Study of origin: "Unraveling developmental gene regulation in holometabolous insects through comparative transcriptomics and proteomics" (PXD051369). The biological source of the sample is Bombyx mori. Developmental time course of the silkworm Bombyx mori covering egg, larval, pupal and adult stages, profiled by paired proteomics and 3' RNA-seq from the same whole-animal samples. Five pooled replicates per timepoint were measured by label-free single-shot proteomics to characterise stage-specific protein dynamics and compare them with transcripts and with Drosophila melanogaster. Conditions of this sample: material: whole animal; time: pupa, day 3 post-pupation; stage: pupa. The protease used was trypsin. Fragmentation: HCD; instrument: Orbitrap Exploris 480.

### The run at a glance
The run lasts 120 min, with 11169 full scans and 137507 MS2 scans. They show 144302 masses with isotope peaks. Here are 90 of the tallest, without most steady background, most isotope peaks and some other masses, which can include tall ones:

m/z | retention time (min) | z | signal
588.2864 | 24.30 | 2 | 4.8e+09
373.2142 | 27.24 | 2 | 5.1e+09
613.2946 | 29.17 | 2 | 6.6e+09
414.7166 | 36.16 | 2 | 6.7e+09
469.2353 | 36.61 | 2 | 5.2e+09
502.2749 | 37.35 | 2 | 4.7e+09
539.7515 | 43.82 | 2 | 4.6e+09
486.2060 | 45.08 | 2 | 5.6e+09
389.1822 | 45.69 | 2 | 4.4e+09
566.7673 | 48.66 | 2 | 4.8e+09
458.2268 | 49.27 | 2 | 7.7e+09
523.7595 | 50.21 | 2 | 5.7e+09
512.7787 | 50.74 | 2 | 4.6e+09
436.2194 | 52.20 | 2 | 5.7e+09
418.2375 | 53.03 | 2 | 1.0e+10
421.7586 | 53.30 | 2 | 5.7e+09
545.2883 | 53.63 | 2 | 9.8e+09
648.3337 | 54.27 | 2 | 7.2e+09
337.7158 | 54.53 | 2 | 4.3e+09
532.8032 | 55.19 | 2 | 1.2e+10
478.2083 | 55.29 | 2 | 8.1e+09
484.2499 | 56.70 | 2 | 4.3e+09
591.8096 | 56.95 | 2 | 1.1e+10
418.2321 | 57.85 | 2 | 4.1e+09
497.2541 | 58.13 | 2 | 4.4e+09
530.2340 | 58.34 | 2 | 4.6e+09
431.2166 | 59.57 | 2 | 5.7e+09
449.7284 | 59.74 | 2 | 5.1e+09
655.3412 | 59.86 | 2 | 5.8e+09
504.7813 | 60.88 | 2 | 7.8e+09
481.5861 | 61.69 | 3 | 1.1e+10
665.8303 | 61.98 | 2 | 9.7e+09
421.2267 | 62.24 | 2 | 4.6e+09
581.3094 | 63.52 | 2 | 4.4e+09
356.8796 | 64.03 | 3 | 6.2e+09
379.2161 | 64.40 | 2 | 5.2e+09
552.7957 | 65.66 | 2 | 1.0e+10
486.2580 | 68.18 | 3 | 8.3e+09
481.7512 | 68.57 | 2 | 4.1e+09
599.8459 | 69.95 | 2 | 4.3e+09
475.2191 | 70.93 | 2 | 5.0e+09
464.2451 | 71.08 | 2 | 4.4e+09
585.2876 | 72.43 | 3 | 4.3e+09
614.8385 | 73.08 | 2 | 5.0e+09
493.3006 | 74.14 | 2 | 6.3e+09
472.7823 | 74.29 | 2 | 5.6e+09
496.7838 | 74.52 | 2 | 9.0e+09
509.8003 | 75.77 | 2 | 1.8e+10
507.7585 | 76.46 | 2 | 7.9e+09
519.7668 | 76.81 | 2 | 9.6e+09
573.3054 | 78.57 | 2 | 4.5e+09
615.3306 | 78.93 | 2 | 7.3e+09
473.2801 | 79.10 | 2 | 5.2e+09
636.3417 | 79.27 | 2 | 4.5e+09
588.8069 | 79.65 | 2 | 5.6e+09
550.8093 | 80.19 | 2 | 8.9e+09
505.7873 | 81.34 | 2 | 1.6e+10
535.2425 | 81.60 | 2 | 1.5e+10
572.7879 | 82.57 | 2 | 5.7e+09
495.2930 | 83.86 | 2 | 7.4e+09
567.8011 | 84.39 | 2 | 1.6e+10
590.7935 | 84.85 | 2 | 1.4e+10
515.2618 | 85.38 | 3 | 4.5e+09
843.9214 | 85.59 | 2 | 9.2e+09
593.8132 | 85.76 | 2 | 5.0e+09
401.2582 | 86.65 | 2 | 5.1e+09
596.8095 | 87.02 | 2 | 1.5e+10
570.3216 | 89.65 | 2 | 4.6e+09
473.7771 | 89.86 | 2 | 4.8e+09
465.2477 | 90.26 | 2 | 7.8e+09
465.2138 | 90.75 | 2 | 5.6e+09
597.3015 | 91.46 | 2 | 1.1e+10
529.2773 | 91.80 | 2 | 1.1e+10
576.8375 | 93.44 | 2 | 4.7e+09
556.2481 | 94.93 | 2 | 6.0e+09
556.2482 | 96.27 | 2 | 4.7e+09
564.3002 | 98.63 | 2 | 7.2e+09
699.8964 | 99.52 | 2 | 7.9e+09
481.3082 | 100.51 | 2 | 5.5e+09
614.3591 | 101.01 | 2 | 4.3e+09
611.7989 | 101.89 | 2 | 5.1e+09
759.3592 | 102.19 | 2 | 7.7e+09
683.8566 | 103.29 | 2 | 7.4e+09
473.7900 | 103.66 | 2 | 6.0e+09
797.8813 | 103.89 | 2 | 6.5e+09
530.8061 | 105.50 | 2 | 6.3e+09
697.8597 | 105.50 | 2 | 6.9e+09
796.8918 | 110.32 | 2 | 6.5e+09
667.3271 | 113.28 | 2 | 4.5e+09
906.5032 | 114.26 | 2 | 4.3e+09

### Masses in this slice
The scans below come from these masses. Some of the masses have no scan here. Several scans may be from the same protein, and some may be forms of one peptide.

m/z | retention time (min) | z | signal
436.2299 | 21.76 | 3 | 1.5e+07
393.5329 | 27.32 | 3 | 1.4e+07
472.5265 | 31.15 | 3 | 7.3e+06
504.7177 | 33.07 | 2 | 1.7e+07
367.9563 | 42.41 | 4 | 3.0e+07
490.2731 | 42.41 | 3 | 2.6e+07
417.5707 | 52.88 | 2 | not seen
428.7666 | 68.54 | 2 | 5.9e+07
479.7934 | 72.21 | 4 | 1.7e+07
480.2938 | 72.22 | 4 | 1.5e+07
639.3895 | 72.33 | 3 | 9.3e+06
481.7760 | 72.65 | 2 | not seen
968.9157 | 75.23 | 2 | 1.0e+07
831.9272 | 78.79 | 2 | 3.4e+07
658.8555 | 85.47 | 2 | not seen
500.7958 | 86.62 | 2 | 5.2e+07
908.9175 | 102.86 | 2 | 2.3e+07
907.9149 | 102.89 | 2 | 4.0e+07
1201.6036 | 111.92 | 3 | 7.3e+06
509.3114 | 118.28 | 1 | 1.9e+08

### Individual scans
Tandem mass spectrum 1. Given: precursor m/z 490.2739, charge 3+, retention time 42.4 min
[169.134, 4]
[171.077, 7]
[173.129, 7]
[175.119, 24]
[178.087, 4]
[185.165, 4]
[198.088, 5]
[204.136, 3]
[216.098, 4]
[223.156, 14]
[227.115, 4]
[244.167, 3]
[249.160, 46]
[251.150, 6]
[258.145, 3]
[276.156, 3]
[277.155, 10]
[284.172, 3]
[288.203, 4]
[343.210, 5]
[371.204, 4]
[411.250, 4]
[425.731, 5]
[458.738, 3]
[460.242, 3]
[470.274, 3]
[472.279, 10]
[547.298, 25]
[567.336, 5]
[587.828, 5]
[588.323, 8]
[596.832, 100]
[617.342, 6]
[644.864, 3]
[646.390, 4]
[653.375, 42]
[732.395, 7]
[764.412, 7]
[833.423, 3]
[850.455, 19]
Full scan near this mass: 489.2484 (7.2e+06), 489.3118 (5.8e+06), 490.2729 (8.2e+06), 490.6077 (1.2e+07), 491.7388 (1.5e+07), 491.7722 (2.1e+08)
Assigned peaks:
175.119,y1
249.160,a2
277.155,b2
284.172,y5 2+
343.210,internal-VSR
411.250,y3
425.731,y8 2+
547.298,y10 2+
567.336,y5
587.828,y11-H2O 2+
588.323,y11-NH3 2+
596.832,y11 2+
644.864,y12-NH3 2+
653.375,y12 2+
833.423,y8-NH3
850.455,y8
Proposed sequence: YLVSRPGEGVHVR
Estimated confidence: near certain, 99%

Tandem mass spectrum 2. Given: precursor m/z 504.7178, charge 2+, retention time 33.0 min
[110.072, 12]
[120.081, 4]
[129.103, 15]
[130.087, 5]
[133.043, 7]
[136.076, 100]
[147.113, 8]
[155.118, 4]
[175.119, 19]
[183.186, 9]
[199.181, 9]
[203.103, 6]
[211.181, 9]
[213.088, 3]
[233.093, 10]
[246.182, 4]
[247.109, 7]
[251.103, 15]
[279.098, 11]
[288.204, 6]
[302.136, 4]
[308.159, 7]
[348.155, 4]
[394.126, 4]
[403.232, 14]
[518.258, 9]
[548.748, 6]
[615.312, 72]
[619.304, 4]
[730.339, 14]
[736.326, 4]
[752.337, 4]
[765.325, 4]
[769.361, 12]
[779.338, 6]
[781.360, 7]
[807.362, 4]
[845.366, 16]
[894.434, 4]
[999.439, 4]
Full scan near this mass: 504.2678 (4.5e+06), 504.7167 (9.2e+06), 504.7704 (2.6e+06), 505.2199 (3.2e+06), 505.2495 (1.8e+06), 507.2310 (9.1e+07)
Assigned peaks:
136.076,Imm-Y
175.119,y1
213.088,internal-DP
251.103,a2
279.098,b2
308.159,y5 2+
394.126,b3
403.232,y3
518.258,y4
615.312,y5
730.339,y6
845.366,y7
Proposed sequence: YDDPDVER
Estimated confidence: near certain, 99%

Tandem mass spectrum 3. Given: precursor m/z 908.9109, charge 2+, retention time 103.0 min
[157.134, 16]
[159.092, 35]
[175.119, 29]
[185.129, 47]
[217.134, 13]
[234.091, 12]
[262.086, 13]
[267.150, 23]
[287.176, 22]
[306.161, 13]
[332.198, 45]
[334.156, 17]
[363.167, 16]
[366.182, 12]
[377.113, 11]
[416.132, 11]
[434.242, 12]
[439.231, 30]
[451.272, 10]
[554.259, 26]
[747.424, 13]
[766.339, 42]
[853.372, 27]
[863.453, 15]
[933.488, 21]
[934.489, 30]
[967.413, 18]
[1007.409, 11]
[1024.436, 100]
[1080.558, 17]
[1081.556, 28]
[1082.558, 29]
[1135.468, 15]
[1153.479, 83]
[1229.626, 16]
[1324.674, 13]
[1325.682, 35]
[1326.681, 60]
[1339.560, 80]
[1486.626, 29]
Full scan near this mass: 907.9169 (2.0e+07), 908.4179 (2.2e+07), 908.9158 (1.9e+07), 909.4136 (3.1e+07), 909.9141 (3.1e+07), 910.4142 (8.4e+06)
Assigned peaks:
175.119,y1
234.091,a2
262.086,b2
377.113,b3
747.424,y6
933.488,y8
934.489,y8 iso1
1080.558,y9
1081.556,y9 iso1
1082.558,y9 iso2
1324.674,y11
1325.682,y11 iso1
Proposed sequence: C(+57.02)TDN(+0.98)PFFADC(+57.02)SLIVR at M+1
Estimated confidence: likely, 80%
Other contenders: C(+57.02)TDNPFFADC(+57.02)SLIVR at M+2 - long shot, 5%
Either deamidation, or the instrument picked a heavier isotope.

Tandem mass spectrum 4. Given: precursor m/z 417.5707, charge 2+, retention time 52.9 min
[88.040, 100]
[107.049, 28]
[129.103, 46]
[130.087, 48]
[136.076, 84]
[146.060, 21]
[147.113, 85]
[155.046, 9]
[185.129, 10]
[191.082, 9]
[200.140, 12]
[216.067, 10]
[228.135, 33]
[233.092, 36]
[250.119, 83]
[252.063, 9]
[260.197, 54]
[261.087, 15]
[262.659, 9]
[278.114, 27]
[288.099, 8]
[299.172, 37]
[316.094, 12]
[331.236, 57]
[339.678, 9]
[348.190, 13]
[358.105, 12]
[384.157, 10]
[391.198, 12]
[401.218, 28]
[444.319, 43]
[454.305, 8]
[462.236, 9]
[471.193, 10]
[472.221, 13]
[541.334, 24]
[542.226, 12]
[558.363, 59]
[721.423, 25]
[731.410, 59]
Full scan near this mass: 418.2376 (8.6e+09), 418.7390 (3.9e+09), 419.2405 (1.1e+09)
Assigned peaks: nothing assigned
Proposed sequence: unassigned

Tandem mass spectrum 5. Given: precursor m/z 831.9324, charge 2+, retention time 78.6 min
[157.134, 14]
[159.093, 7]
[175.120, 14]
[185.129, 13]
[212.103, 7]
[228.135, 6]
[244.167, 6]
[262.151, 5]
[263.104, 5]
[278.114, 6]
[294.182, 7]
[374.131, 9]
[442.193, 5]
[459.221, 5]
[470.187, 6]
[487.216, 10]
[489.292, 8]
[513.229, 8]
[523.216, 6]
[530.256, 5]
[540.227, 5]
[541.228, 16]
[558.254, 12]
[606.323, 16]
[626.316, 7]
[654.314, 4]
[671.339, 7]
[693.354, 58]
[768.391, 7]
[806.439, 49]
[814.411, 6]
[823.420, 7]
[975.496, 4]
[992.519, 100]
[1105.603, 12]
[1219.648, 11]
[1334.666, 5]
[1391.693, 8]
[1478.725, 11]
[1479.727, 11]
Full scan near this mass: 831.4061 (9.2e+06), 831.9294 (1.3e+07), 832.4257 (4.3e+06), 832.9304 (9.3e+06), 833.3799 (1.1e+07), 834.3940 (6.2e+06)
Assigned peaks:
157.134,a2
159.093,Imm-W
175.120,y1
185.129,b2
228.135,internal-NI
244.167,a3
262.151,y2
374.131,internal-SGDN
530.256,a6
541.228,b6-NH3
558.254,b6
606.323,y6
654.314,b7-NH3
671.339,b7
693.354,y7
806.439,y8
823.420,precursor-NH3 2+
975.496,y9-NH3
992.519,y9
1105.603,y10
1219.648,y11
1334.666,y12
1391.693,y13
1478.725,y14
1479.727,y14 iso1
Proposed sequence: IASGDNIWISGTSVSR
Estimated confidence: very likely, 90%

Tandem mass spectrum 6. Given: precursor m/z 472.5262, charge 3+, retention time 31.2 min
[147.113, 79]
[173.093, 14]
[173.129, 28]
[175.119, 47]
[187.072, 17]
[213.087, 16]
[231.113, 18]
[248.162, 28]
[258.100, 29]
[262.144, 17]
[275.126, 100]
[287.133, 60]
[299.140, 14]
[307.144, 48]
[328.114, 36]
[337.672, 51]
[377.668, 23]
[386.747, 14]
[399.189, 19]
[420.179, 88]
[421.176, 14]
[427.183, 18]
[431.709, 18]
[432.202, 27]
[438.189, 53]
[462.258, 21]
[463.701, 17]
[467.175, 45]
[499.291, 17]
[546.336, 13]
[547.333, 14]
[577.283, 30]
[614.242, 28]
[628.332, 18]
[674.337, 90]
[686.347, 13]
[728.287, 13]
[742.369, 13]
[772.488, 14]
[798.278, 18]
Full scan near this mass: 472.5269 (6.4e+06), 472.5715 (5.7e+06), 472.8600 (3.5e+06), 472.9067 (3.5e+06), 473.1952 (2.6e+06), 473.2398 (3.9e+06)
Assigned peaks:
147.113,y1
275.126,b2
307.144,y2
420.179,b3-H2O
438.189,b3
467.175,y3
614.242,y4
728.287,y5
Proposed sequence: HHYYSNFC(+57.02)C(+57.02)K
Estimated confidence: near certain, 99%
Likely also present: LKDAAENPDDVTK, 3+, precursor 472.57. Ions: y2 248.162, y4 462.258, b5 499.291, y5 577.283, b6 628.332, y6 674.337, b7 742.369

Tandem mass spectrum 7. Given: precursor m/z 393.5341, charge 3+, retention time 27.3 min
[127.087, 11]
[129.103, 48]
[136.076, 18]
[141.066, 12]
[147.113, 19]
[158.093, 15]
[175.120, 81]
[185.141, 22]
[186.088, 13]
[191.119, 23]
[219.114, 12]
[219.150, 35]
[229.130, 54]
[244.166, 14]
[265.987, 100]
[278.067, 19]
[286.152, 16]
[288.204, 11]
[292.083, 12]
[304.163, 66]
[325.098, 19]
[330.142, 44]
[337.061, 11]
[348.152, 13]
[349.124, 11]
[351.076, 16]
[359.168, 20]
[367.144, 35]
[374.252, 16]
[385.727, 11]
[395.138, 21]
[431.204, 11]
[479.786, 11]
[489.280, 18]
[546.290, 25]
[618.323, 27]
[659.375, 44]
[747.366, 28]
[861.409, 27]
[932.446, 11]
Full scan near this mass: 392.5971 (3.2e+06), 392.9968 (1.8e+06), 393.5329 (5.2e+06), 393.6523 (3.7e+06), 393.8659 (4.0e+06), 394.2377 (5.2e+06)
Assigned peaks:
158.093,y1-NH3
175.120,y1
219.150,a2
374.252,y3
431.204,y7 2+
489.280,y4
618.323,y5
747.366,y6
861.409,y7
932.446,y8
Proposed sequence: VFANEEDAKR
Estimated confidence: near certain, 99%

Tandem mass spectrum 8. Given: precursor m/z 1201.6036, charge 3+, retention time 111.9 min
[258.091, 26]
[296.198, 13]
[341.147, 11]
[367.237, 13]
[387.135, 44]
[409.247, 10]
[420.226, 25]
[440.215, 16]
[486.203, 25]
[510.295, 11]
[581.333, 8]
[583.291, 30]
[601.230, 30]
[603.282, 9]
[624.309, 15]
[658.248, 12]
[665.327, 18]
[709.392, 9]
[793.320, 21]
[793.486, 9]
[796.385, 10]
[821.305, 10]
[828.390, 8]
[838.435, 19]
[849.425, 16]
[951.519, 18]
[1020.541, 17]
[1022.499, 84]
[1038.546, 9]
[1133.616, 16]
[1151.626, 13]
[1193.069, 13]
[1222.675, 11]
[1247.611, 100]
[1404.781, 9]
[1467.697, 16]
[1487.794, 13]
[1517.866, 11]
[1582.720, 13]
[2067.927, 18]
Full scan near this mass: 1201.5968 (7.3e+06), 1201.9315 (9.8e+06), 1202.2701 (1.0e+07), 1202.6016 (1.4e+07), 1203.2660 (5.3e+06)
Assigned peaks:
258.091,internal-PC(+57.02)
296.198,b3-H2O
341.147,internal-PEN
367.237,b4-H2O
387.135,internal-PC(+57.02)E
409.247,internal-PPTL
420.226,y3
440.215,internal-PENV
486.203,internal-PC(+57.02)EV
510.295,internal-PPTLT
581.333,internal-PPTLTA
583.291,y4
601.230,internal-PC(+57.02)EVD
603.282,internal-PENVY
624.309,y10 2+
658.248,internal-PC(+57.02)EVDG
665.327,y5-NH3
793.486,b8
1022.499,y8
1222.675,b13
1247.611,y10
1404.781,b15-H2O
1467.697,y12
1517.866,b16-H2O
1582.720,y13
2067.927,y17
Proposed sequence: ILSAPPTLTAGAELSLPC(+57.02)EVDGYPQPENVYWSK
Estimated confidence: very likely, 90%

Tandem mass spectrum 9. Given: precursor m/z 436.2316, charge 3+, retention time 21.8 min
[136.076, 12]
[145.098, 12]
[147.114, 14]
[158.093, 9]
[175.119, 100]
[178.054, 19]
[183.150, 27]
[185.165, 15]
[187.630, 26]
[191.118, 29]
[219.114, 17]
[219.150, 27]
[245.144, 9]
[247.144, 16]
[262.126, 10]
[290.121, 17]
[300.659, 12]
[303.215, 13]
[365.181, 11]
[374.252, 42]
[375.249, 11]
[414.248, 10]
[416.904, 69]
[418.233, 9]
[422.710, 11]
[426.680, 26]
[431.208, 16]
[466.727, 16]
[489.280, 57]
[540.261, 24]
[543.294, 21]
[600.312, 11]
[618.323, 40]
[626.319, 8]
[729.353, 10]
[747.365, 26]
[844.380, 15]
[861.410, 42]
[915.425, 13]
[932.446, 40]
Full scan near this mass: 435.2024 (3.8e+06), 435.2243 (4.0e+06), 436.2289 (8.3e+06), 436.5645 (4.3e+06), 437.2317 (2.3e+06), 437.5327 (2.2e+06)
Against scan 7, this peptide measures about 128.09 Da heavier. The peaks in common include scan 7's y1, y3, y4, y5, y6, y7, y7 2+ and y8.
Assigned peaks:
158.093,y1-NH3
175.119,y1
187.630,y3 2+
191.118,internal-FA-CO
219.114,internal-FA
219.150,internal-VF-CO
245.144,y4 2+
247.144,internal-VF
300.659,y5-H2O 2+
303.215,y2
365.181,y6-H2O 2+
374.252,y3
431.208,y7 2+
466.727,y8 2+
489.280,y4
540.261,y9 2+
543.294,b5-NH3
600.312,y5-H2O
618.323,y5
729.353,y6-H2O
747.365,y6
844.380,y7-NH3
861.410,y7
915.425,b8-H2O
932.446,y8
Proposed sequence: KVFANEEDAKR
Estimated confidence: near certain, 99%

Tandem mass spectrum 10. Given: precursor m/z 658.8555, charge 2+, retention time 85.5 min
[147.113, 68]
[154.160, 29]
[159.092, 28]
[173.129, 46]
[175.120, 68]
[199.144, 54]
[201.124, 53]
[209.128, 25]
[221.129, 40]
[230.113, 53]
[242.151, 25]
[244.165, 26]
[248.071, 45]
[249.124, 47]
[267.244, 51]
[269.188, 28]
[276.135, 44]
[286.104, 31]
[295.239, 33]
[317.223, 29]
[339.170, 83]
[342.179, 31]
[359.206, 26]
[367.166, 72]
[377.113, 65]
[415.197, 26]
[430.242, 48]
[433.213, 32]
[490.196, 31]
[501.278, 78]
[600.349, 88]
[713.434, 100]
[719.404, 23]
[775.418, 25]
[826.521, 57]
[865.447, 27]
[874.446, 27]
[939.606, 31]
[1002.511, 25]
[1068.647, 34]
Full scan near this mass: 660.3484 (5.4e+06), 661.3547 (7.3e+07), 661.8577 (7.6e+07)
Assigned peaks:
175.120,y1
242.151,internal-VAA
248.071,b2
342.179,y3-NH3
359.206,y3
377.113,b3
430.242,y4
490.196,b4
501.278,y5
600.349,y6
713.434,y7
826.521,y8
939.606,y9
1068.647,y10
Proposed sequence: SC(+57.02)ELLLVAAPSR at M+1
Estimated confidence: near certain, 99%

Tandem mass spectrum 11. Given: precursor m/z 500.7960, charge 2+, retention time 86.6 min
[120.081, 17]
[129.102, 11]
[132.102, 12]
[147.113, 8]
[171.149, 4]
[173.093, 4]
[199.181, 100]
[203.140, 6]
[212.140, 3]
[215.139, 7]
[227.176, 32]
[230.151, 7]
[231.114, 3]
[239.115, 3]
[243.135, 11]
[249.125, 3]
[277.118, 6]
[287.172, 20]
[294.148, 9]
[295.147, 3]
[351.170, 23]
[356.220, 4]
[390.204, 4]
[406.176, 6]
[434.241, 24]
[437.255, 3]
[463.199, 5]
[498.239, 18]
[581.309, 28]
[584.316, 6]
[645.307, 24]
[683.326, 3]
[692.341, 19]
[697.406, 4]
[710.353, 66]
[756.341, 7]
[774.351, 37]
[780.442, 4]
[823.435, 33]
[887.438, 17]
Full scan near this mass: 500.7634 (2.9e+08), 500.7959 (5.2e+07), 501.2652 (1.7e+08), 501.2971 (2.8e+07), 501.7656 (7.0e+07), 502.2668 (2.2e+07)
Assigned peaks:
120.081,Imm-F
132.102,y1
171.149,a2
203.140,y2
437.255,b4
584.316,b5
697.406,b6
780.442,b7-H2O
Proposed sequence: VVTHFITAL
Estimated confidence: very likely, 85%
Likely also present: ILEFFGM(+15.99)K, 2+, precursor 500.76. Ions: y1 147.113, b2 227.176, y2 294.148, y3 351.170, b3 356.220, y4 498.239, y5 645.307, y6 774.351, y7 887.438

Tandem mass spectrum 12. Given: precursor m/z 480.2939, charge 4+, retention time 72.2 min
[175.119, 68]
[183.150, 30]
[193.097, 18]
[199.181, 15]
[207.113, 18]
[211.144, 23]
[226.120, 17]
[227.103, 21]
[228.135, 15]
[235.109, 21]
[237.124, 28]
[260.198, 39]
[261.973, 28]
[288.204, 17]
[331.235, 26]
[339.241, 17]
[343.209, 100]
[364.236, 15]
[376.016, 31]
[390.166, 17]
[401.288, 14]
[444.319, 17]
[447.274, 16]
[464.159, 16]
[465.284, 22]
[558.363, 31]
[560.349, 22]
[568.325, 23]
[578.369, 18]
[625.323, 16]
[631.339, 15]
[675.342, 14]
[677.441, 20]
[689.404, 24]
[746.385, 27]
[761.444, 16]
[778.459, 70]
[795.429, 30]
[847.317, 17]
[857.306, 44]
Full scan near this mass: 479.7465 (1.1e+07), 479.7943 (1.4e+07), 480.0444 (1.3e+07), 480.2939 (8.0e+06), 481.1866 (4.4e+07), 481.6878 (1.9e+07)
Assigned peaks:
175.119,y1
199.181,a2
339.241,internal-KPL
343.209,y3
364.236,b3
447.274,b4-H2O
465.284,b4
568.325,y5
578.369,b5
677.441,b6
778.459,y7
Proposed sequence: ILHTIVYAVKPLPQPAR at M+2
Estimated confidence: near certain, 99%

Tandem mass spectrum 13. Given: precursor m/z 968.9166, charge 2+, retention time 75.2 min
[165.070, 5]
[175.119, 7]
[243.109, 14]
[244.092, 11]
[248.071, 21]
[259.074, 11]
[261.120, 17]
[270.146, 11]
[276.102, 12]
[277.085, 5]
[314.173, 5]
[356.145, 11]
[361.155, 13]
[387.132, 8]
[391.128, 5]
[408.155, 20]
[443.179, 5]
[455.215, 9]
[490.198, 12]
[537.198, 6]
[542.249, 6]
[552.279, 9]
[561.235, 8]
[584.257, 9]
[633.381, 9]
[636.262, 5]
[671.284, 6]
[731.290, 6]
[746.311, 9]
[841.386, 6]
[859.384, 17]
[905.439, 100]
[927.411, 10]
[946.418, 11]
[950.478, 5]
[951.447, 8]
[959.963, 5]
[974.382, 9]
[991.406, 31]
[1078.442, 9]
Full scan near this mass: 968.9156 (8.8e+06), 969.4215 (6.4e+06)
Assigned peaks:
243.109,y2-H2O
244.092,y2-NH3
248.071,b2
259.074,internal-EM(+15.99)-H2O
261.120,y2
276.102,internal-M(+15.99)Q
277.085,internal-EM(+15.99)
314.173,internal-LEA
356.145,internal-PEE
361.155,b3
391.128,y3-NH3
408.155,y3
443.179,internal-SPEE
455.215,internal-PEEV
490.198,b4
537.198,y4
561.235,b5
584.257,internal-PEEVE
636.262,y5
731.290,internal-PEEVEM(+15.99)
746.311,b7
841.386,b8-H2O
927.411,y8-CH4SO
974.382,y8-NH3
991.406,y8
1078.442,y9
Proposed sequence: SC(+57.02)LEAGQLSPEEVEM(+15.99)QN
Estimated confidence: near certain, 99%

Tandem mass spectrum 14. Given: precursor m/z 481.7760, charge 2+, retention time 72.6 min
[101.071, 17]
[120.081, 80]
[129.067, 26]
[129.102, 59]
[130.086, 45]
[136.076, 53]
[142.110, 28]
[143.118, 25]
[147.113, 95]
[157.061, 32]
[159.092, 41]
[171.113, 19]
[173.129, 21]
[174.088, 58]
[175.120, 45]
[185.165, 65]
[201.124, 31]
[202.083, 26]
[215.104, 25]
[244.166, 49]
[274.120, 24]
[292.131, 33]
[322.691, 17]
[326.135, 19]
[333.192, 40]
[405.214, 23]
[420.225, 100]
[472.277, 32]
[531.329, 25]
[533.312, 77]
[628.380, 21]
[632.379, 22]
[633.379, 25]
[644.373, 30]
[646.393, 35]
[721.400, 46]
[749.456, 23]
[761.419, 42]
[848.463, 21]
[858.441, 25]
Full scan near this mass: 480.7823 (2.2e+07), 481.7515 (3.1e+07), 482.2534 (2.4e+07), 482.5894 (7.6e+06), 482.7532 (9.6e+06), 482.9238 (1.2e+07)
Assigned peaks:
101.071,a1
120.081,Imm-F
175.120,y1
721.400,y6
Proposed sequence: QISLQAFR
Estimated confidence: toss-up, 45%
Other contenders: TVWEISVK at M+1 - long shot, 5%
Different peptides fit this precursor.
Likely also present: NSDLISWK, 2+, precursor 481.75. Ions: y1 147.113, b2 202.083, y2 333.192, y3 420.225, y4 533.312, y5 646.393, y6 761.419

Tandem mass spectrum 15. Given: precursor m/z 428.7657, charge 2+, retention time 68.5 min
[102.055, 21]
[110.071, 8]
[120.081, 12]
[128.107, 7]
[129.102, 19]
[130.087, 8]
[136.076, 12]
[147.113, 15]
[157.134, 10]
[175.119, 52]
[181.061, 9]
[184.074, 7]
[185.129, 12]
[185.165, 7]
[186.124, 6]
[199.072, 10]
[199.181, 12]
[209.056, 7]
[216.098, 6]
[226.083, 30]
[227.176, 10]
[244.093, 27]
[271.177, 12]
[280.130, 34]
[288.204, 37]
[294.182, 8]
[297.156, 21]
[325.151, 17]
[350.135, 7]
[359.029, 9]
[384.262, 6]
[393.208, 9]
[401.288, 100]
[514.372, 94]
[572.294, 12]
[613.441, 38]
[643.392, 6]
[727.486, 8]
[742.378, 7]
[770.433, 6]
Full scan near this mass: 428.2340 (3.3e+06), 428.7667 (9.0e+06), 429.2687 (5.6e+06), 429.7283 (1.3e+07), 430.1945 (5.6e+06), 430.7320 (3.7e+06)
Assigned peaks:
102.055,a1
175.119,y1
199.181,internal-LL-CO
216.098,a2
226.083,b2-H2O
227.176,internal-LL
244.093,b2
271.177,y2-NH3
288.204,y2
325.151,b3-H2O
384.262,y3-NH3
401.288,y3
514.372,y4
613.441,y5
727.486,y6
Proposed sequence: ENVLLIR
Estimated confidence: near certain, 99%

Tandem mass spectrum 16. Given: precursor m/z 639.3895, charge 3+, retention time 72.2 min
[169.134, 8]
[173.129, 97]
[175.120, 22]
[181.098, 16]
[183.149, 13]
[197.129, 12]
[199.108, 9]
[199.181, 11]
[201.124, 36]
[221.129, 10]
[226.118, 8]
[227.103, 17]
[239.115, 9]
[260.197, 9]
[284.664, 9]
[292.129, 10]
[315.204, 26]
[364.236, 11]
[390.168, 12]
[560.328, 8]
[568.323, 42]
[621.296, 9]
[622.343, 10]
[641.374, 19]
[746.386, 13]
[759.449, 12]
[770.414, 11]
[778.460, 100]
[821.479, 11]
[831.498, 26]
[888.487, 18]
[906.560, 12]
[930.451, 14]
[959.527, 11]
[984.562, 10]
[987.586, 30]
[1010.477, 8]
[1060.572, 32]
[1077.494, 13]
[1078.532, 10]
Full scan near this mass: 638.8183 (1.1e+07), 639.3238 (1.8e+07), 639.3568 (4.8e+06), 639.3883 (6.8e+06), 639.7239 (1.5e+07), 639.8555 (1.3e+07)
Assigned peaks:
175.120,y1
199.181,a2
284.664,y5 2+
364.236,b3
568.323,y5
778.460,y7
906.560,y8
Proposed sequence: ILHTIVYAVKPLPQPAR
Estimated confidence: very likely, 90%

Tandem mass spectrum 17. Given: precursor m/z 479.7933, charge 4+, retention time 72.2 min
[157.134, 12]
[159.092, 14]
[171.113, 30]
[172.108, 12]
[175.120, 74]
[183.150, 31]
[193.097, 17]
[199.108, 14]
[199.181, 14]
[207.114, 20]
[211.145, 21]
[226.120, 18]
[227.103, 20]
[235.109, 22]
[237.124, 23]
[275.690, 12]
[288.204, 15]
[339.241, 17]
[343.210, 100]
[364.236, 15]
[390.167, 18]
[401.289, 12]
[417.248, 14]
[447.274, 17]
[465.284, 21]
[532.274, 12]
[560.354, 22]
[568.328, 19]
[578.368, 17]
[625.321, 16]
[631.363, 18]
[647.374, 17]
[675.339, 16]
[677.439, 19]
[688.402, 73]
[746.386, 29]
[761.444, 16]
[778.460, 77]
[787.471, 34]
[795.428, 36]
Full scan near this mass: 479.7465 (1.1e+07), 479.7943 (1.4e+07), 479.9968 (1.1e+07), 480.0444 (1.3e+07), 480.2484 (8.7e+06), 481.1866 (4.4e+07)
The same neutral mass as scan 16, at another charge and at about the same time. Recurring here: scan 16's b3, y1, y5 and y7.
Assigned peaks:
171.113,internal-AV
172.108,y3 2+
175.120,y1
183.150,internal-PL-CO
199.181,a2
207.114,internal-YA-CO
211.145,internal-PL
226.120,internal-PQ
235.109,internal-YA
339.241,internal-KPL
343.210,y3
364.236,b3
447.274,b4-H2O
465.284,b4
560.354,b5-H2O
568.328,y5
578.368,b5
677.439,b6
778.460,y7
Proposed sequence: ILHTIVYAVKPLPQPAR
Estimated confidence: near certain, 99%

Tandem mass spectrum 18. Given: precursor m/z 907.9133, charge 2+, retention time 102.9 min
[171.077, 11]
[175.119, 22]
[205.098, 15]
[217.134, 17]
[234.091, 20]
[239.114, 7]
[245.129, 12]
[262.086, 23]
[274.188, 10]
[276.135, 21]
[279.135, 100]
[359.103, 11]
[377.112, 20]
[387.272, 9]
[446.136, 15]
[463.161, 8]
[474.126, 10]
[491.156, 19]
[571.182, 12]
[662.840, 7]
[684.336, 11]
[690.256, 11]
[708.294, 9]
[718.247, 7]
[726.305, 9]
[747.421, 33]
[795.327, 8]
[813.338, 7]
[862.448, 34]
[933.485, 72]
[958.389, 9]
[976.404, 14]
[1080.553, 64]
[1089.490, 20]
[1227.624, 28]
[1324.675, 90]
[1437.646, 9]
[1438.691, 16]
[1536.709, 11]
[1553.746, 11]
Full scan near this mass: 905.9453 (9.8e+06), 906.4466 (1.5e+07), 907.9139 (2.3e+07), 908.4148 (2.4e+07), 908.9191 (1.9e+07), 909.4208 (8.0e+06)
Assigned peaks:
175.119,y1
217.134,internal-PF-CO
234.091,a2
245.129,internal-PF
262.086,b2
274.188,y2
359.103,b3-H2O
377.112,b3
387.272,y3
463.161,a4
474.126,b4-NH3
491.156,b4
571.182,b5-NH3
662.840,y11 2+
718.247,b6-NH3
747.421,y6
862.448,y7
933.485,y8
1080.553,y9
1227.624,y10
1324.675,y11
1536.709,y13-NH3
1553.746,y13
Proposed sequence: C(+57.02)TDNPFFADC(+57.02)SLIVR
Estimated confidence: near certain, 99%

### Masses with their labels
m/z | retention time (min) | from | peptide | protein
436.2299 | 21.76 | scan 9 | KVFANEEDAKR | Microsomal glutathione S-transferase 1 (A0A8R2QXR5)
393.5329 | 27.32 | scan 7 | VFANEEDAKR | Microsomal glutathione S-transferase 1 (A0A8R2QXR5)
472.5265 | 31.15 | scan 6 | HHYYSNFC(+57.02)C(+57.02)K | Hemolin (A0A8R2G963)
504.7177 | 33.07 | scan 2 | YDDPDVER | Microsomal glutathione S-transferase 1 (A0A8R2QXR5)
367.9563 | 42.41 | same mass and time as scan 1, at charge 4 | YLVSRPGEGVHVR | Hemolin (A0A8R2G963)
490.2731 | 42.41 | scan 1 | YLVSRPGEGVHVR | Hemolin (A0A8R2G963)
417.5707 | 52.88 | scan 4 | unknown | -
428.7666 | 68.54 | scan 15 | ENVLLIR | Hemolin (A0A8R2G963)
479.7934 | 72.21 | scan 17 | ILHTIVYAVKPLPQPAR | Microsomal glutathione S-transferase 1 (A0A8R2QXR5)
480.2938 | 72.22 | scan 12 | ILHTIVYAVKPLPQPAR at M+2 | Microsomal glutathione S-transferase 1 (A0A8R2QXR5)
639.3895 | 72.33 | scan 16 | ILHTIVYAVKPLPQPAR | Microsomal glutathione S-transferase 1 (A0A8R2QXR5)
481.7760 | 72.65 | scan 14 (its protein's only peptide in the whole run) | QISLQAFR (only a guess) | E3 ubiquitin-protein ligase (A0A8R2R2I9), if the peptide is right (rests on one peptide)
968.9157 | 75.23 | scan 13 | SC(+57.02)LEAGQLSPEEVEM(+15.99)QN | Hemolin (A0A8R2G963)
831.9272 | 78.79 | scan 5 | IASGDNIWISGTSVSR | Hemolin (A0A8R2G963)
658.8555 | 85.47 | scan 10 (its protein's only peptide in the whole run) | SC(+57.02)ELLLVAAPSR at M+1 | E3 ubiquitin-protein ligase (A0A8R2R2I9) (rests on one peptide)
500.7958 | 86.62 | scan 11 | VVTHFITAL | Microsomal glutathione S-transferase 1 (A0A8R2QXR5)
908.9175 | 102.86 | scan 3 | C(+57.02)TDN(+0.98)PFFADC(+57.02)SLIVR at M+1 (uncertain) | Hemolin (A0A8R2G963)
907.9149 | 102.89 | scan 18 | C(+57.02)TDNPFFADC(+57.02)SLIVR | Hemolin (A0A8R2G963)
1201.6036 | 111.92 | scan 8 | ILSAPPTLTAGAELSLPC(+57.02)EVDGYPQPENVYWSK | Hemolin (A0A8R2G963)
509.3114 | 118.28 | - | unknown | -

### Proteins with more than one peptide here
- Scans 1, 3, 5, 6, 8, 13, 15 and 18: 7 peptides of Hemolin (A0A8R2G963). These scans cover residues 3123-3129, 3171-3183, 3239-3271, 3276-3291, 3333-3347 and 3353-3379 of its 3387 residues.
- Scans 2, 7, 9, 11, 12, 16 and 17: 5 peptides of Microsomal glutathione S-transferase 1 (A0A8R2QXR5). These scans cover residues 40-50, 57-64, 108-124 and 142-150 of its 150 residues.